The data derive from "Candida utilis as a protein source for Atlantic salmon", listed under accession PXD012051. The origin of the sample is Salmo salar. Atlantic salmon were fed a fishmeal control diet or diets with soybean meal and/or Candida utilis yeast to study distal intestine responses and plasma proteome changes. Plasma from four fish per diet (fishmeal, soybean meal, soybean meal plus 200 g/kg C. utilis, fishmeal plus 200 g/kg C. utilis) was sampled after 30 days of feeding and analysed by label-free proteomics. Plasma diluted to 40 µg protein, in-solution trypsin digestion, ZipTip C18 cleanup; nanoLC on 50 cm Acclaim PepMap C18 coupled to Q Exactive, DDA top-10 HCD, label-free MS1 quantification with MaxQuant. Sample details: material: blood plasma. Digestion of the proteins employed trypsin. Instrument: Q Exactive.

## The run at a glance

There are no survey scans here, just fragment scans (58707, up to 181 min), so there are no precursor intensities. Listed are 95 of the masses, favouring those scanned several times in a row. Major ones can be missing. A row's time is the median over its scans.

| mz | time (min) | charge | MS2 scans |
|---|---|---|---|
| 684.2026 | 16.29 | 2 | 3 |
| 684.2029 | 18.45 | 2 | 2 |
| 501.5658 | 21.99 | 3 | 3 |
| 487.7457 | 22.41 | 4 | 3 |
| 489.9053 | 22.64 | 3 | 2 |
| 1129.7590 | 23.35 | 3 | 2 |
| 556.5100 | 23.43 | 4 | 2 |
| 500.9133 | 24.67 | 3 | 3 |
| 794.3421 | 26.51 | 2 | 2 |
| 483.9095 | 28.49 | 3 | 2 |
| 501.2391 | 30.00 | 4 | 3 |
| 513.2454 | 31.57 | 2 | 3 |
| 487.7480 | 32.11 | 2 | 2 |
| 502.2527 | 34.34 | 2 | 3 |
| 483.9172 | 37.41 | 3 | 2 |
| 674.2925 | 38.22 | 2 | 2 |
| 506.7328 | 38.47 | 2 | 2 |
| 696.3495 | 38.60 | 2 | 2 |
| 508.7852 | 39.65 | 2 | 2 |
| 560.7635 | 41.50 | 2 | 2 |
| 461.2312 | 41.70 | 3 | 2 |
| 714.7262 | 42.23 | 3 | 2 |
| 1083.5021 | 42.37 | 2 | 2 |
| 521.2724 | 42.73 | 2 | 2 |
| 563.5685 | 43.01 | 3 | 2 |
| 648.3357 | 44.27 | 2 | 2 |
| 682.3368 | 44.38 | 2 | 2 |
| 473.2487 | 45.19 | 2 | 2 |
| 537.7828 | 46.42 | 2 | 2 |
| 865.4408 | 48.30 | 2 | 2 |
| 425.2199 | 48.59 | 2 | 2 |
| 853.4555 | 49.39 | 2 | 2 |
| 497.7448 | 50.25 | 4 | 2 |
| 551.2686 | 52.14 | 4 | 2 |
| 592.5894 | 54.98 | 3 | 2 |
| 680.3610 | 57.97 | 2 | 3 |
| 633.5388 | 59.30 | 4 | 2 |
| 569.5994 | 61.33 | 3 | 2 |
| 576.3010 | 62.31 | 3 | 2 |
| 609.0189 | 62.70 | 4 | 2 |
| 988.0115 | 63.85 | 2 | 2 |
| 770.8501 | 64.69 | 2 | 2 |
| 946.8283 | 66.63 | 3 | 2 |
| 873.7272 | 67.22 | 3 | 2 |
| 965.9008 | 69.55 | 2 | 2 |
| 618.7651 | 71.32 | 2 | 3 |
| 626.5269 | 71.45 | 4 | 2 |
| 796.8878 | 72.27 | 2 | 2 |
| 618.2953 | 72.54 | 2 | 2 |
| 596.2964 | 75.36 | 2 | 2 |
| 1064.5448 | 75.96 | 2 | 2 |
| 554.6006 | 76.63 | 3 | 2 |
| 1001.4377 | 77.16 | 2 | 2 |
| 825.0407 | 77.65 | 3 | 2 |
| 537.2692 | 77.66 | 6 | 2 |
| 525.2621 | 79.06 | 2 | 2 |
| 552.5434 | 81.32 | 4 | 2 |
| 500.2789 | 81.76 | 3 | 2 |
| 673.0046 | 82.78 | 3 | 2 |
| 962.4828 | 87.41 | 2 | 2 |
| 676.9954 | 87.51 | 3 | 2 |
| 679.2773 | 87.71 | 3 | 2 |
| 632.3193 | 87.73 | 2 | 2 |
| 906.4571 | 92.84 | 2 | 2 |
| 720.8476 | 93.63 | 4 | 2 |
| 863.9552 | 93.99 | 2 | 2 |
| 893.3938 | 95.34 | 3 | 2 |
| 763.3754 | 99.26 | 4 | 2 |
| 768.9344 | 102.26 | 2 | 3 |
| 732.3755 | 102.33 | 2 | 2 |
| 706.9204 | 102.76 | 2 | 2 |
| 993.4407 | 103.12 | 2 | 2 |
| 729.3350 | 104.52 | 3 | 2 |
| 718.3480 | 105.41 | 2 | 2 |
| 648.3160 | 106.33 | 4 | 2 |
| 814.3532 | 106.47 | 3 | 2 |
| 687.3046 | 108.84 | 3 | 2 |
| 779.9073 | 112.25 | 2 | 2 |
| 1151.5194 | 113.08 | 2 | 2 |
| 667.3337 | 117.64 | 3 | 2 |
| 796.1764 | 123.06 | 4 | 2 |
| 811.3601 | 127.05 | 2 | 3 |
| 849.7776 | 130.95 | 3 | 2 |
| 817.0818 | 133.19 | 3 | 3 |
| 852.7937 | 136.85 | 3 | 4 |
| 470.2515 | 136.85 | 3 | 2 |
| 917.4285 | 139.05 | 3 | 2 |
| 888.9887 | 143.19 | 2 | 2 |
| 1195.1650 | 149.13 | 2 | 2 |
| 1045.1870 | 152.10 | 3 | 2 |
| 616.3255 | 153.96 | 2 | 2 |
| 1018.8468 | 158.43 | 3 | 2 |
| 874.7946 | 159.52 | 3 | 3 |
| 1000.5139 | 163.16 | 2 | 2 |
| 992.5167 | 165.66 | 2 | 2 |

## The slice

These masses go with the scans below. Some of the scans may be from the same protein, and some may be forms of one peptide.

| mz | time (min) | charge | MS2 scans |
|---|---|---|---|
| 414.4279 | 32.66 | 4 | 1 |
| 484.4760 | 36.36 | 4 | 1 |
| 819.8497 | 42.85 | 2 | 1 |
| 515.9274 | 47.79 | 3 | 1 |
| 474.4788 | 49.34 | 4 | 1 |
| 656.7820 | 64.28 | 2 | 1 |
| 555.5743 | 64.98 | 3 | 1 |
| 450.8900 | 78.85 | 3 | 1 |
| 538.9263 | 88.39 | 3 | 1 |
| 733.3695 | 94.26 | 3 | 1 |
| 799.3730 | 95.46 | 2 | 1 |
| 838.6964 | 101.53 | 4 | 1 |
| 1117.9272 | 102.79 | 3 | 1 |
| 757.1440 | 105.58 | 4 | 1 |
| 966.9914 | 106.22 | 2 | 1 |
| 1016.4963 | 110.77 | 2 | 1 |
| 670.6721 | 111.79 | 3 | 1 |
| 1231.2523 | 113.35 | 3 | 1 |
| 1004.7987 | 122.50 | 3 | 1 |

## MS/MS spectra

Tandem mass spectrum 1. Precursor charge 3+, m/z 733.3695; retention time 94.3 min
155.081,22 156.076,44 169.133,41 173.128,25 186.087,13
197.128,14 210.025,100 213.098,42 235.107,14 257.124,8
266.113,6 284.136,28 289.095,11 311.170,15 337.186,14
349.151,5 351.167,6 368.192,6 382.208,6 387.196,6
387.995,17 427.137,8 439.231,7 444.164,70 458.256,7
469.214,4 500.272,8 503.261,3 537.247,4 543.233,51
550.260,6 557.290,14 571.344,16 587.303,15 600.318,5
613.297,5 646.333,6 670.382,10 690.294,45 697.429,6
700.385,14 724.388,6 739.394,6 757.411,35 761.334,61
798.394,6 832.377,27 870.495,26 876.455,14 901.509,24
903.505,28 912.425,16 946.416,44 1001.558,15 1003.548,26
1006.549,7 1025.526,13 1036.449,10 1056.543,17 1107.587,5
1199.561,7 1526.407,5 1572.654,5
Fragment annotation: 156.076 [y1], 213.098 [y2], 284.136 [y3], 444.164 [y4], 543.233 [y5], 690.294 [y6], 761.334 [y7], 832.377 [y8], 946.416 [y9], 1199.561 [y12], 458.256 [b4], 587.303 [b5], 700.385 [b6], 757.411 [b7], 870.495 [b8], 500.272 [b9²⁺], 1056.543 [b10], 739.394 [b7-H2O], 173.128 [a2], 155.081 [internal GP], 169.133 [internal PV-CO], 186.087 [internal NA], 197.128 [internal PV], 257.124 [internal NAA], 289.095 [internal C(cam)AG], 311.170 [internal PVN], 368.192 [internal GPVN], 382.208 [internal PVNA]
Match: SLKEELGIEGPVNAAFVC(cam)AGH (prob. 99%)
From: Hemopexin (hpxb, A0A1S3MVQ2)

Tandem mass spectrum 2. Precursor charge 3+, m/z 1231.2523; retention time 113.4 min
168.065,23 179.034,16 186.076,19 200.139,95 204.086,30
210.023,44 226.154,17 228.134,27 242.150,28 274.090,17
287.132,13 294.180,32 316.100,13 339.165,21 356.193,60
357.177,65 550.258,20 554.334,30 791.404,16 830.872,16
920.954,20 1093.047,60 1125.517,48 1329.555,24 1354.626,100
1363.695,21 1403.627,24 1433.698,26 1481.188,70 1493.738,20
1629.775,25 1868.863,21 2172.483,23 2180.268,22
Fragment annotation: 294.180 [y2], 554.334 [y4], 1403.627 [y12], 1354.626 [y24²⁺], 1481.188 [y27²⁺], 228.134 [b2], 356.193 [b3], 1329.555 [y11-NH3], 339.165 [b3-NH3], 200.139 [a2], 226.154 [internal PK], 242.150 [internal IQ], 357.177 [internal QLD]
Match: NIQLDFPGVPSHLDAAVEC(cam)PKGEC(cam)N(deam)SDSVLFFK (prob. 50%)
From: Hemopexin (hpxb, A0A1S3MVQ2), if the peptide is right

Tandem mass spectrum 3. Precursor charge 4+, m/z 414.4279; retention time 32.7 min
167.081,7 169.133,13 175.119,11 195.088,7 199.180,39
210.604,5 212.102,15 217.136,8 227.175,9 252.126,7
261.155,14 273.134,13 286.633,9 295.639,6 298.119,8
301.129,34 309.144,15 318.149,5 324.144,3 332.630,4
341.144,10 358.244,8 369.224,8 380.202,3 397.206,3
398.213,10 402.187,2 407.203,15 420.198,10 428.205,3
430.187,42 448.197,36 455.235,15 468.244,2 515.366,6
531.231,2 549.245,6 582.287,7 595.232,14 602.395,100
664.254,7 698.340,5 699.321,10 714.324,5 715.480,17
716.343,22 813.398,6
Fragment annotation: 261.155 [y3], 398.213 [y4], 455.235 [y5], 716.343 [y7], 813.398 [y8], 407.203 [y8²⁺], 301.129 [b2], 448.197 [b3], 595.232 [b4], 298.119 [b4²⁺], 380.202 [y4-H2O], 699.321 [y7-NH3], 430.187 [b3-H2O], 531.231 [b4-CH4SO], 664.254 [b5-H2O], 332.630 [b5-H2O²⁺], 273.134 [a2], 420.198 [a3], 195.088 [internal GH], 212.102 [internal PN]
Match: HYFM(ox)SC(cam)PNFGHGGK (prob. 99%)
From: Hemopexin (hpxb, A0A1S3MVQ2)

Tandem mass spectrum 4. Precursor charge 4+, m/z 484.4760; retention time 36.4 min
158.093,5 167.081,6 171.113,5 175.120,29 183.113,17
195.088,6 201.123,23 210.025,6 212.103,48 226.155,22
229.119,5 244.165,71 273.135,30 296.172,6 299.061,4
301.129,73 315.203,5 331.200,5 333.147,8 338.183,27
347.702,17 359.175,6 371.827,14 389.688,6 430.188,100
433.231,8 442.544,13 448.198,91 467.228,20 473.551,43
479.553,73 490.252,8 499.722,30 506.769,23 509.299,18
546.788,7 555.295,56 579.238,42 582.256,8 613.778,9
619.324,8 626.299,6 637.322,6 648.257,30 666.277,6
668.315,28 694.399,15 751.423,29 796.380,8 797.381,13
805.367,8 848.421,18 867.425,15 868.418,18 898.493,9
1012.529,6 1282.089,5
Fragment annotation: 244.165 [y2], 315.203 [y3], 694.399 [y7], 347.702 [y7²⁺], 751.423 [y8], 898.493 [y9], 1012.529 [y10], 506.769 [y10²⁺], 338.183 [y10³⁺], 555.295 [y11²⁺], 301.129 [b2], 448.198 [b3], 579.238 [b4], 666.277 [b5], 226.155 [y2-H2O], 546.788 [y11-NH3²⁺], 430.188 [b3-H2O], 648.257 [b5-H2O], 273.135 [a2], 195.088 [internal GH], 212.103 [internal PN]
Match: HYFMSC(cam)PNFGHGGKAPK (prob. 99%)
From: Hemopexin (hpxb, A0A1S3MVQ2)

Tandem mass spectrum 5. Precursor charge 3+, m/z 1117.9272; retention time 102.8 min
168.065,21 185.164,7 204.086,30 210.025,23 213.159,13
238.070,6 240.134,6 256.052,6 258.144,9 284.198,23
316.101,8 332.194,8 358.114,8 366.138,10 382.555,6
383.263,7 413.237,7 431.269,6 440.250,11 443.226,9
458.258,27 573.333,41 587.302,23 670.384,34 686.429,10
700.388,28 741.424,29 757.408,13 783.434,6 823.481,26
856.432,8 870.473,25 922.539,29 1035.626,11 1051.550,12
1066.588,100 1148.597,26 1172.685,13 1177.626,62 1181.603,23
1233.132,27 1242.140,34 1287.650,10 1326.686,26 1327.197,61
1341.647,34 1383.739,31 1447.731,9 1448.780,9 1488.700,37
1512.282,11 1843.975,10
Relative to scan 1, this peptide measures about 1153.67 Da heavier. Shared peaks include that scan's b4, b5, b6 and b7. Shifted by that mass: scan 1's y6 to 1843.975 (y16 here).
Fragment annotation: 332.194 [y3], 573.333 [y5], 686.429 [y6], 823.481 [y7], 922.539 [y8], 1035.626 [y9], 1172.685 [y10], 1843.975 [y16], 1148.597 [y21²⁺], 1326.686 [y25²⁺], 1447.731 [y27²⁺], 1512.282 [y28²⁺], 458.258 [b4], 587.302 [b5], 700.388 [b6], 757.408 [b7], 258.144 [y2-NH3], 443.226 [y4-NH3], 1233.132 [y23-NH3²⁺], 440.250 [b4-H2O], 284.198 [internal LGI], 413.237 [internal ELGI], 1327.197 [y25²⁺ M+1]
Match: SLKEELGIEGPVNAAFVC(cam)AGHHIVHIIQGQK (prob. 90%)
From: Hemopexin (hpxb, A0A1S3MVQ2)

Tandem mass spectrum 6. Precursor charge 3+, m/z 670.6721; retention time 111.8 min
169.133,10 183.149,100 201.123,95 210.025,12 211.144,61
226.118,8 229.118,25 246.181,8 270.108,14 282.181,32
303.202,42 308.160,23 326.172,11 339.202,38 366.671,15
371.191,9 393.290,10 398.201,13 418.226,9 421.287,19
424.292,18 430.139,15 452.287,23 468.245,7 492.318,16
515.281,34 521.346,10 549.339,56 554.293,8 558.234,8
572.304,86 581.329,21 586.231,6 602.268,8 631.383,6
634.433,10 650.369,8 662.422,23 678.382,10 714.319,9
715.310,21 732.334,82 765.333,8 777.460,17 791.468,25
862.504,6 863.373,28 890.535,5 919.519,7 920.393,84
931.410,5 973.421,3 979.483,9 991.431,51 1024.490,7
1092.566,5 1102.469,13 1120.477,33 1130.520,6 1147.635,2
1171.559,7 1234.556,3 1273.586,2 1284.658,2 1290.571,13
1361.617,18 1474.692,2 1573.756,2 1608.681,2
Fragment annotation: 246.181 [y2], 303.202 [y3], 418.226 [y4], 515.281 [y5], 572.304 [y6], 732.334 [y7], 366.671 [y7²⁺], 863.373 [y8], 920.393 [y9], 991.431 [y10], 1120.477 [y11], 1290.571 [y13], 1361.617 [y14], 1474.692 [y15], 229.118 [b2], 326.172 [b3], 890.535 [b9], 1147.635 [b12], 554.293 [y6-H2O], 714.319 [y7-H2O], 715.310 [y7-NH3], 973.421 [y10-H2O], 1102.469 [y11-H2O], 308.160 [b3-H2O], 631.383 [b6-H2O], 201.123 [a2], 183.149 [internal PL-CO], 211.144 [internal PL], 270.108 [internal GPD], 282.181 [internal PIA], 339.202 [internal PIAG], 371.191 [internal AGIE], 430.139 [internal C(cam)GPD], 452.287 [internal PIAGI], 492.318 [internal PLPIA], 549.339 [internal PLPIAG], 581.329 [internal PIAGIE]
Match: EVPLPIAGIEAGMC(cam)GPDGVK (prob. 99%)
From: Hemopexin (hpxb, A0A1S3MVQ2)

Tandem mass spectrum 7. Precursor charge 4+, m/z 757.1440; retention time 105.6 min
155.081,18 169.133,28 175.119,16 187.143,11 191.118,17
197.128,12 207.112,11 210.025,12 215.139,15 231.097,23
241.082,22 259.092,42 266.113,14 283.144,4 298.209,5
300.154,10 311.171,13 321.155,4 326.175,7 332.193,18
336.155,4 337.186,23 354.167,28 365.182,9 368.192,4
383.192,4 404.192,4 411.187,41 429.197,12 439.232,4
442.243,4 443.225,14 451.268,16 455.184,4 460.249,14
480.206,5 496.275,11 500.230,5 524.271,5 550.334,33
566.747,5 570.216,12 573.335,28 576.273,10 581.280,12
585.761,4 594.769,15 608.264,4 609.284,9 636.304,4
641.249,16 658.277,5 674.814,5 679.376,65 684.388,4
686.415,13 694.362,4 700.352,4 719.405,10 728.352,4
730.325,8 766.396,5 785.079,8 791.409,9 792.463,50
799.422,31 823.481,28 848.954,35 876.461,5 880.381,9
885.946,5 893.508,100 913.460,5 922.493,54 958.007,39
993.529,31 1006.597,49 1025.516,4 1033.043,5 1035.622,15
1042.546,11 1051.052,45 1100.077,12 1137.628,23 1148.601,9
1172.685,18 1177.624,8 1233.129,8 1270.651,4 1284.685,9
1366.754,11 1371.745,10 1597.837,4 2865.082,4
Fragment annotation: 332.193 [y3], 460.249 [y4], 573.335 [y5], 686.415 [y6], 823.481 [y7], 1035.622 [y9], 1172.685 [y10], 1366.754 [y12], 719.405 [y13²⁺], 1597.837 [y14], 799.422 [y14²⁺], 848.954 [y15²⁺], 922.493 [y16²⁺], 958.007 [y17²⁺], 993.529 [y18²⁺], 1100.077 [y20²⁺], 1148.601 [y21²⁺], 785.079 [y22³⁺], 259.092 [b2], 429.197 [b4], 728.352 [b7], 442.243 [y4-H2O], 443.225 [y4-NH3], 1233.129 [y23-NH3²⁺], 241.082 [b2-H2O], 354.167 [b3-H2O], 411.187 [b4-H2O], 524.271 [b5-H2O], 231.097 [a2], 700.352 [a7], 300.154 [internal ELG], 311.171 [internal PVN], 368.192 [internal GPVN], 383.192 [internal EGPV], 404.192 [internal NAAF]
Match: EELGIEGPVNAAFVC(cam)AGHHIVHIIQGQK isolated at M+2 (prob. 95%)
From: Hemopexin (hpxb, A0A1S3MVQ2)

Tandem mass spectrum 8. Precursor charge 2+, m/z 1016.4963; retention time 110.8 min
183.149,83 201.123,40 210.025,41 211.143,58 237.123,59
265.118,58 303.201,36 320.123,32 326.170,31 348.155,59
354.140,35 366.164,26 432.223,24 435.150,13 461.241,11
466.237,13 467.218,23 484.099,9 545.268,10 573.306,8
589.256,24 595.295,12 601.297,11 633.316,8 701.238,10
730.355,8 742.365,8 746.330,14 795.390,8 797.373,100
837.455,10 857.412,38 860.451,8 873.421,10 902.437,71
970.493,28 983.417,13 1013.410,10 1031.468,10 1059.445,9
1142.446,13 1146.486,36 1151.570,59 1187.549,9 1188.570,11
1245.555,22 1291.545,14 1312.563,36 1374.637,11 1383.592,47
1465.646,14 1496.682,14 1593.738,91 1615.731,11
Fragment annotation: 303.201 [y3], 1013.410 [y10], 1142.446 [y11], 1312.563 [y13], 1383.592 [y14], 1496.682 [y15], 1593.738 [y16], 797.373 [y16²⁺], 902.437 [y18²⁺], 326.170 [b3], 201.123 [a2]
Match: EVPLPIAGIEAGMC(cam)GPDGVK plus a sodium ion in place of a proton (+21.982 Da), site not determined (prob. 40%)
From: Hemopexin (hpxb, A0A1S3MVQ2), if the peptide is right

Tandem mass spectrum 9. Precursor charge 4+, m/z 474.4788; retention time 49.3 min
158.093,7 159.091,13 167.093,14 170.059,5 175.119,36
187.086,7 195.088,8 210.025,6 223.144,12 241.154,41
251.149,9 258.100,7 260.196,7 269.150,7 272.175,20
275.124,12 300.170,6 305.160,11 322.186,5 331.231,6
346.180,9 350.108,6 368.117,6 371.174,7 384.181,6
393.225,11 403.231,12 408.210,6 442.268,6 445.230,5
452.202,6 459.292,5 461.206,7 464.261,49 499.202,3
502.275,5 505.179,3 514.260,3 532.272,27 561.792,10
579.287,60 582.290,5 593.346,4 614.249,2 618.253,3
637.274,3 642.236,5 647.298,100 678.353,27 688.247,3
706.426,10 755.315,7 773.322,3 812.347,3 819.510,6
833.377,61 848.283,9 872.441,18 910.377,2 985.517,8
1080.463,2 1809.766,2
Fragment annotation: 175.119 [y1], 322.186 [y2], 393.225 [y3], 464.261 [y4], 579.287 [y5], 678.353 [y6], 408.210 [y7²⁺], 872.441 [y8], 985.517 [y9], 561.792 [y10²⁺], 269.150 [b2], 499.202 [b4], 773.322 [b6], 910.377 [b7], 158.093 [y1-NH3], 305.160 [y2-NH3], 618.253 [b5-H2O], 755.315 [b6-H2O], 241.154 [a2], 167.093 [internal GH-CO], 195.088 [internal GH], 251.149 [internal HL], 275.124 [internal HH], 368.117 [internal DDH], 445.230 [internal HHLG], 505.179 [internal DDHH]
Match: (+26)-ELDDHHHLGHVDAAFR (prob. 85%)
From: Hemopexin (hpxb, A0A1S3MVQ2)

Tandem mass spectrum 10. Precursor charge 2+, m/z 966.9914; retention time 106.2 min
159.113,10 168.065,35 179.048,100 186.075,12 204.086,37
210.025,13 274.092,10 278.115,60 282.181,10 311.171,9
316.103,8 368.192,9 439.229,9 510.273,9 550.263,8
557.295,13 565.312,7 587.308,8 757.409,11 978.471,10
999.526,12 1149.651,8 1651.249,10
Compared with scan 1, the neutral mass is about 265.12 Da lighter. The peaks in common include that scan's b5 and b7. Shifted by that mass: that scan's y4 to 179.048 (y1 here), y5 to 278.115 (y2 here).
Fragment annotation: 179.048 [y1], 278.115 [y2], 587.308 [b5], 757.409 [b7], 999.526 [b9], 311.171 [internal PVN], 368.192 [internal GPVN]
Match: SLKEELGIEGPVNAAFVC(cam) (prob. 90%)
From: Hemopexin (hpxb, A0A1S3MVQ2)

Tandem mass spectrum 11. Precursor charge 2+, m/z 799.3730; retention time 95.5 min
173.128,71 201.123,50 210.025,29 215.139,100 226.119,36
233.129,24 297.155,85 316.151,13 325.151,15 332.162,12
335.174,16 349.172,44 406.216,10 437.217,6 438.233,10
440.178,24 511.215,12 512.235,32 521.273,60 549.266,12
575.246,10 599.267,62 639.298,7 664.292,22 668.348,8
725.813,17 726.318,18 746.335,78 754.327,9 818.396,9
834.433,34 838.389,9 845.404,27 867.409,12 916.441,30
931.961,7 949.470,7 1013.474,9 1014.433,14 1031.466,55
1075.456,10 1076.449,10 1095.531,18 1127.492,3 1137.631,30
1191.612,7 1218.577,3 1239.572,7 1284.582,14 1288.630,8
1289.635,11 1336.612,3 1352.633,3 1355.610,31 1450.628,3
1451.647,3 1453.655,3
Fragment annotation: 349.172 [y3], 512.235 [y4], 599.267 [y5], 746.335 [y6], 845.404 [y7], 916.441 [y8], 1031.466 [y9], 1284.582 [y12], 1355.610 [y13], 1336.612 [b13], 1014.433 [y9-NH3], 549.266 [b6-H2O], 664.292 [b7-H2O], 215.139 [a2], 325.151 [internal AN(-nh3)GV]
Match: ELAN(-nh3)GVDAVFSYSDK (prob. 70%)
From: Hemopexin (hpxb, A0A1S3MVQ2), if the peptide is right

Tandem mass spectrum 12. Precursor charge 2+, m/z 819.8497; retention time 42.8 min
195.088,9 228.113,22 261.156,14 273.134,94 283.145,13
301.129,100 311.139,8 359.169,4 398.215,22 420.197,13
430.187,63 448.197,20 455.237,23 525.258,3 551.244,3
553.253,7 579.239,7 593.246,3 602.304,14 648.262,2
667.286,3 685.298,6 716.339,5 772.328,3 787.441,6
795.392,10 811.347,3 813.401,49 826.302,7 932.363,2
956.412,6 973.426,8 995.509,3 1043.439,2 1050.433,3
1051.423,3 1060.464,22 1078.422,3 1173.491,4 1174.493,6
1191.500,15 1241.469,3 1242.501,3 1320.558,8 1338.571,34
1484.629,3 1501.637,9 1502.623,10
Relative to scan 3, this peptide measures about 16.00 Da lighter. The peaks in common include that scan's b2, b3, y3, y4, y5 and y8. Moved by the same mass: scan 3's b4 to 579.239.
Fragment annotation: 261.156 [y3], 398.215 [y4], 455.237 [y5], 602.304 [y6], 813.401 [y8], 973.426 [y9], 1060.464 [y10], 1191.500 [y11], 1338.571 [y12], 1501.637 [y13], 301.129 [b2], 448.197 [b3], 579.239 [b4], 826.302 [b6], 956.412 [y9-NH3], 1043.439 [y10-NH3], 1173.491 [y11-H2O], 1320.558 [y12-H2O], 430.187 [b3-H2O], 648.262 [b5-H2O], 273.134 [a2], 551.244 [a4], 195.088 [internal GH], 283.145 [internal YF-CO], 311.139 [internal YF], 359.169 [internal PNF], 553.253 [internal PNFGH]
Match: HYFMSC(cam)PNFGHGGK (prob. 99%)
From: Hemopexin (hpxb, A0A1S3MVQ2)

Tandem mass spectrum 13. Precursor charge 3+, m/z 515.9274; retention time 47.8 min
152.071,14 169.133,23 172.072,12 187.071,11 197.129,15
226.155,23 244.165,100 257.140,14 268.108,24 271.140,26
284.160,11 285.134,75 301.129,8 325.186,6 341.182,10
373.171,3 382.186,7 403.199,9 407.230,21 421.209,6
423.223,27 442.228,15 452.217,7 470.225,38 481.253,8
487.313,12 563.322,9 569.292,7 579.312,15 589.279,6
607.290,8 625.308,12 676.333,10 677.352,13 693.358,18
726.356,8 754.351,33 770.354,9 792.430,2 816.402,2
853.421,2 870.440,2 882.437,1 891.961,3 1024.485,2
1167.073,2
Fragment annotation: -
Match: no confident match

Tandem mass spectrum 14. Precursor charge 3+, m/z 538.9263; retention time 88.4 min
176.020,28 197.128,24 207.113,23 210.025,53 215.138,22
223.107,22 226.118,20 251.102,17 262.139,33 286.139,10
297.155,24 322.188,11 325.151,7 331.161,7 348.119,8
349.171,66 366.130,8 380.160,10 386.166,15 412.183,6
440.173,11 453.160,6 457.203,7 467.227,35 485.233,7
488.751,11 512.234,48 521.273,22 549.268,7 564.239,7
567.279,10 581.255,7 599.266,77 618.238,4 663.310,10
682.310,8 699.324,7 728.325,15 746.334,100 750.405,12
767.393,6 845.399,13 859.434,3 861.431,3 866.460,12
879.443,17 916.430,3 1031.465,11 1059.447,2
Fragment annotation: 262.139 [y2], 349.171 [y3], 512.234 [y4], 599.266 [y5], 746.334 [y6], 845.399 [y7], 916.430 [y8], 1031.465 [y9], 485.233 [b5], 699.324 [b7], 331.161 [y3-H2O], 581.255 [y5-H2O], 728.325 [y6-H2O], 467.227 [b5-H2O], 567.279 [b6-NH3], 215.138 [a2], 223.107 [internal SY-CO], 251.102 [internal SY], 286.139 [internal VDA], 348.119 [internal YSD-H2O], 366.130 [internal YSD], 386.166 [internal NGVD], 453.160 [internal SYSD]
Match: ELANGVDAVFSYSDK (prob. 99%)
From: Hemopexin (hpxb, A0A1S3MVQ2)

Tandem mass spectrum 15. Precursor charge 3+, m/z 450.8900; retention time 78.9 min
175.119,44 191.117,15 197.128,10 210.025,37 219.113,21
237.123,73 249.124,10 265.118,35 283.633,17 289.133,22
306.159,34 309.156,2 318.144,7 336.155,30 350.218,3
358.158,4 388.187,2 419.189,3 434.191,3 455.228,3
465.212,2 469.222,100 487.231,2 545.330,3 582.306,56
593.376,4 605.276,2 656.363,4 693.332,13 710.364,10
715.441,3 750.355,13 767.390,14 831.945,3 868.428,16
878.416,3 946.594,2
Fragment annotation: 175.119 [y1], 306.159 [y2], 469.222 [y3], 582.306 [y4], 710.364 [y5], 767.390 [y6], 868.428 [y7], 265.118 [b2], 336.155 [b3], 289.133 [y2-NH3], 693.332 [y5-NH3], 750.355 [y6-NH3], 318.144 [b3-H2O], 465.212 [b4-H2O], 237.123 [a2], 191.117 [internal AF-CO], 219.113 [internal AF], 249.124 [internal FT]
Match: TYAFTGQIYMR (prob. 99%)
From: Hemopexin (hpxb, A0A1S3MVQ2)

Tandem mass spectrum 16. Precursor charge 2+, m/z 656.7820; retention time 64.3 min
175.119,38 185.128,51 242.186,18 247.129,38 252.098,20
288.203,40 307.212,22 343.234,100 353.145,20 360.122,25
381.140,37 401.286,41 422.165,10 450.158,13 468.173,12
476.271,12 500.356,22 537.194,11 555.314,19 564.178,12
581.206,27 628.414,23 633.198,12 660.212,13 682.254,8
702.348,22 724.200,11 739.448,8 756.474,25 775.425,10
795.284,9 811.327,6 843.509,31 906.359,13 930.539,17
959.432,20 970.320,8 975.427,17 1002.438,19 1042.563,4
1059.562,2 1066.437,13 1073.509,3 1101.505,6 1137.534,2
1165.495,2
Fragment annotation: 247.129 [y2], 970.320 [y8], 242.186 [b2], 343.234 [b3], 555.314 [b5], 702.348 [b6], 1066.437 [b9], 1165.495 [b10], 1002.438 [b9-CH4SO], 1101.505 [b10-CH4SO], 360.122 [internal PDM(ox)], 564.178 [internal PDM(ox)M(ox)G]
Match: KITPDM(ox)M(ox)GC(cam)VE (prob. 99%)
From: Hemopexin (hpxb, A0A1S3MVQ2)

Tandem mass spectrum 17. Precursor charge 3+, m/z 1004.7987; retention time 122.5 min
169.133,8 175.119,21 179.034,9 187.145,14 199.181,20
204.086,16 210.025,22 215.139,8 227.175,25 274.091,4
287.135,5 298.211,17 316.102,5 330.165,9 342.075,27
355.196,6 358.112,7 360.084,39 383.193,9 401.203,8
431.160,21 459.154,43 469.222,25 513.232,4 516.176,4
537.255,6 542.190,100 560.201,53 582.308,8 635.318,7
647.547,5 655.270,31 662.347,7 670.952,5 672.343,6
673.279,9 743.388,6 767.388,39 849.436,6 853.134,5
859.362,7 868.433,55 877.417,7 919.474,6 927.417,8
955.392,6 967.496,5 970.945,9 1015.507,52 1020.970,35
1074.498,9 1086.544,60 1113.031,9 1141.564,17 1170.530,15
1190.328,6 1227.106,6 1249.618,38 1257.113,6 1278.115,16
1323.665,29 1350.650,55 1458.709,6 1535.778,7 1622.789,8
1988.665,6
Fragment annotation: 175.119 [y1], 469.222 [y3], 582.308 [y4], 767.388 [y6], 868.433 [y7], 1015.507 [y8], 1086.544 [y9], 1249.618 [y10], 1350.650 [y11], 1535.778 [y13], 1622.789 [y14], 1020.970 [y18²⁺], 1113.031 [y20²⁺], 1170.530 [y21²⁺], 1227.106 [y22²⁺], 360.084 [b3], 459.154 [b4], 560.201 [b5], 673.279 [b6], 859.362 [b8], 342.075 [b3-H2O], 542.190 [b5-H2O], 655.270 [b6-H2O], 955.392 [b18-NH3²⁺], 431.160 [a4], 187.145 [internal TL-CO], 215.139 [internal TL], 287.135 [internal TGQ], 330.165 [internal EVT], 401.203 [internal TLDA]
Match: C(pyrocam)SEVTLDAITSDDSGKTYAFTGQIYMR (prob. 40%)
From: Hemopexin (hpxb, A0A1S3MVQ2), if the peptide is right

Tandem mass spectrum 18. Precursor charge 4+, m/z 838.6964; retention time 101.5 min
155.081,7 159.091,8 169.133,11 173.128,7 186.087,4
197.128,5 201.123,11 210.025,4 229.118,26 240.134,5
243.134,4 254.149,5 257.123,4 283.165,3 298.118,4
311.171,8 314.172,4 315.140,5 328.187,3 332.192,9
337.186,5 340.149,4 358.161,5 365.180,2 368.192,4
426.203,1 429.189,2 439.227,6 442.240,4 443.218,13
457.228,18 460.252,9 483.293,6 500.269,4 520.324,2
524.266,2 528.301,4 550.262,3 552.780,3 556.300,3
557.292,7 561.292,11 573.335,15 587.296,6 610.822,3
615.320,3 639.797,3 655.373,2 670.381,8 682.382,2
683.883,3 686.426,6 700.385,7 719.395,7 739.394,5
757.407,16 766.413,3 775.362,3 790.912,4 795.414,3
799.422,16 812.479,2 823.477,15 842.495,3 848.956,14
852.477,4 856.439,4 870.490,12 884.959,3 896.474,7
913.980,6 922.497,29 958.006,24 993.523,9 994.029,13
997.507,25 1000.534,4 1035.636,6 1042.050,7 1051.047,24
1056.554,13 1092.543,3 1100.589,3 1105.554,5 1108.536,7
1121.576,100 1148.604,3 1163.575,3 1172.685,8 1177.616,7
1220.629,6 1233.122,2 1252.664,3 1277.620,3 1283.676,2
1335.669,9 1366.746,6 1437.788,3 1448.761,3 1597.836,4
Same neutral mass as scan 5, at another charge. Recurring here: scan 5's b7, y3, y5, y6, y7, y9, y10 and y21²⁺.
Fragment annotation: 332.192 [y3], 460.252 [y4], 573.335 [y5], 686.426 [y6], 823.477 [y7], 1035.636 [y9], 1172.685 [y10], 655.373 [y11²⁺], 683.883 [y12²⁺], 1437.788 [y13], 1597.836 [y14], 799.422 [y14²⁺], 848.956 [y15²⁺], 922.497 [y16²⁺], 615.320 [y16³⁺], 958.006 [y17²⁺], 1148.604 [y21²⁺], 201.123 [b2], 587.296 [b5], 700.385 [b6], 757.407 [b7], 870.490 [b8], 500.269 [b9²⁺], 1056.554 [b10], 1252.664 [b12], 442.240 [y4-H2O], 443.218 [y4-NH3], 556.300 [y5-NH3], 790.912 [y14-NH3²⁺], 913.980 [y16-NH3²⁺], 1042.050 [y19-NH3²⁺], 1233.122 [y23-NH3²⁺], 682.382 [b6-H2O], 739.394 [b7-H2O], 852.477 [b8-H2O], 173.128 [a2], 842.495 [a8], 155.081 [internal GP], 169.133 [internal PV-CO], 186.087 [internal NA], 197.128 [internal PV], 243.134 [internal EL], 254.149 [internal GPV], 257.123 [internal NAA], 311.171 [internal PVN], 368.192 [internal GPVN]
Match: SLKEELGIEGPVNAAFVC(cam)AGHHIVHIIQGQK (prob. 99%)
From: Hemopexin (hpxb, A0A1S3MVQ2)
Looks chimeric with: VEIDVPQTC(cam)SFILR (2+, m/z 838.94): 229.118 [b2], 457.228 [b4], 795.414 [y6], 1121.576 [y9], 1335.669 [y11], 1448.761 [y12]

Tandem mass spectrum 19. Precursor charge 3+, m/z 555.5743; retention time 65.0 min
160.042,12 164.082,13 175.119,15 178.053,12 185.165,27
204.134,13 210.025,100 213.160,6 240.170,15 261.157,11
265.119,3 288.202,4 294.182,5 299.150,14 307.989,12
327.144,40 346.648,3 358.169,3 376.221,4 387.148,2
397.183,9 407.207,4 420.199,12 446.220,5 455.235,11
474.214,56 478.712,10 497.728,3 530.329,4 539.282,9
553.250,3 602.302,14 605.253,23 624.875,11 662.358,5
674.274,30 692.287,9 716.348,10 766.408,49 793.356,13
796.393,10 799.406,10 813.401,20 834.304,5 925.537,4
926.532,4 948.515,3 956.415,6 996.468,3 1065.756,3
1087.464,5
Compared with scan 12, the neutral mass is about 26.02 Da heavier. Recurring here: that scan's y3, y5, y6 and y8. Moved by the same mass: scan 12's b2 to 327.144, b3 to 474.214, b4 to 605.253.
Fragment annotation: 204.134 [y2], 261.157 [y3], 455.235 [y5], 602.302 [y6], 716.348 [y7], 813.401 [y8], 407.207 [y8²⁺], 164.082 [b1], 327.144 [b2], 474.214 [b3], 605.253 [b4], 692.287 [b5], 346.648 [b5²⁺], 956.415 [y9-NH3], 478.712 [y9-NH3²⁺], 674.274 [b5-H2O], 834.304 [b6-H2O], 299.150 [a2], 446.220 [a3], 553.250 [internal PNFGH]
Match: (+26)-HYFMSC(cam)PNFGHGGK (prob. 85%)
From: Hemopexin (hpxb, A0A1S3MVQ2)

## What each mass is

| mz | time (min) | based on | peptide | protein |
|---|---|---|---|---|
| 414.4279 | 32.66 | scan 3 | HYFM(ox)SC(cam)PNFGHGGK | hpxb |
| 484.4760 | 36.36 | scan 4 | HYFMSC(cam)PNFGHGGKAPK | hpxb |
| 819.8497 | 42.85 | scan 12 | HYFMSC(cam)PNFGHGGK | hpxb |
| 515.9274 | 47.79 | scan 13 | unknown | - |
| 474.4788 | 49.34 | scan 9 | (+26)-ELDDHHHLGHVDAAFR | hpxb |
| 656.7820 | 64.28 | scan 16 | KITPDM(ox)M(ox)GC(cam)VE | hpxb |
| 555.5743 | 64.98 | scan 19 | (+26)-HYFMSC(cam)PNFGHGGK | hpxb |
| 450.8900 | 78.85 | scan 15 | TYAFTGQIYMR | hpxb |
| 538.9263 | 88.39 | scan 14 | ELANGVDAVFSYSDK | hpxb |
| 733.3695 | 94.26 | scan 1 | SLKEELGIEGPVNAAFVC(cam)AGH | hpxb |
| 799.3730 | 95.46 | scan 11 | ELAN(-nh3)GVDAVFSYSDK (uncertain) | hpxb, if the peptide is right |
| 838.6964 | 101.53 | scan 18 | SLKEELGIEGPVNAAFVC(cam)AGHHIVHIIQGQK | hpxb |
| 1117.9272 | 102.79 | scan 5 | SLKEELGIEGPVNAAFVC(cam)AGHHIVHIIQGQK | hpxb |
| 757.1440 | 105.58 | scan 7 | EELGIEGPVNAAFVC(cam)AGHHIVHIIQGQK isolated at M+2 | hpxb |
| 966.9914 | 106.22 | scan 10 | SLKEELGIEGPVNAAFVC(cam) | hpxb |
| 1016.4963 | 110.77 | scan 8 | EVPLPIAGIEAGMC(cam)GPDGVK with a sodium ion in place of a proton (+21.982 Da) (unlocalised) (only a guess) | hpxb, if the peptide is right |
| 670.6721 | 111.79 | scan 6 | EVPLPIAGIEAGMC(cam)GPDGVK | hpxb |
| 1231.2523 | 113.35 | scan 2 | NIQLDFPGVPSHLDAAVEC(cam)PKGEC(cam)N(deam)SDSVLFFK (only a guess) | hpxb, if the peptide is right |
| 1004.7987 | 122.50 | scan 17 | C(pyrocam)SEVTLDAITSDDSGKTYAFTGQIYMR (only a guess) | hpxb, if the peptide is right |

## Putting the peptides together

- Scans 1, 3, 4, 5, 6, 7, 9, 10, 12, 14, 15, 16, 18 and 19: 11 peptides of Hemopexin (hpxb, A0A1S3MVQ2). These scans cover residues 89-104, 235-251, 268-278, 297-311, 338-368, 384-403 and 430-440 of its 440 residues. Scans 2, 8, 11 and 17 may belong here too.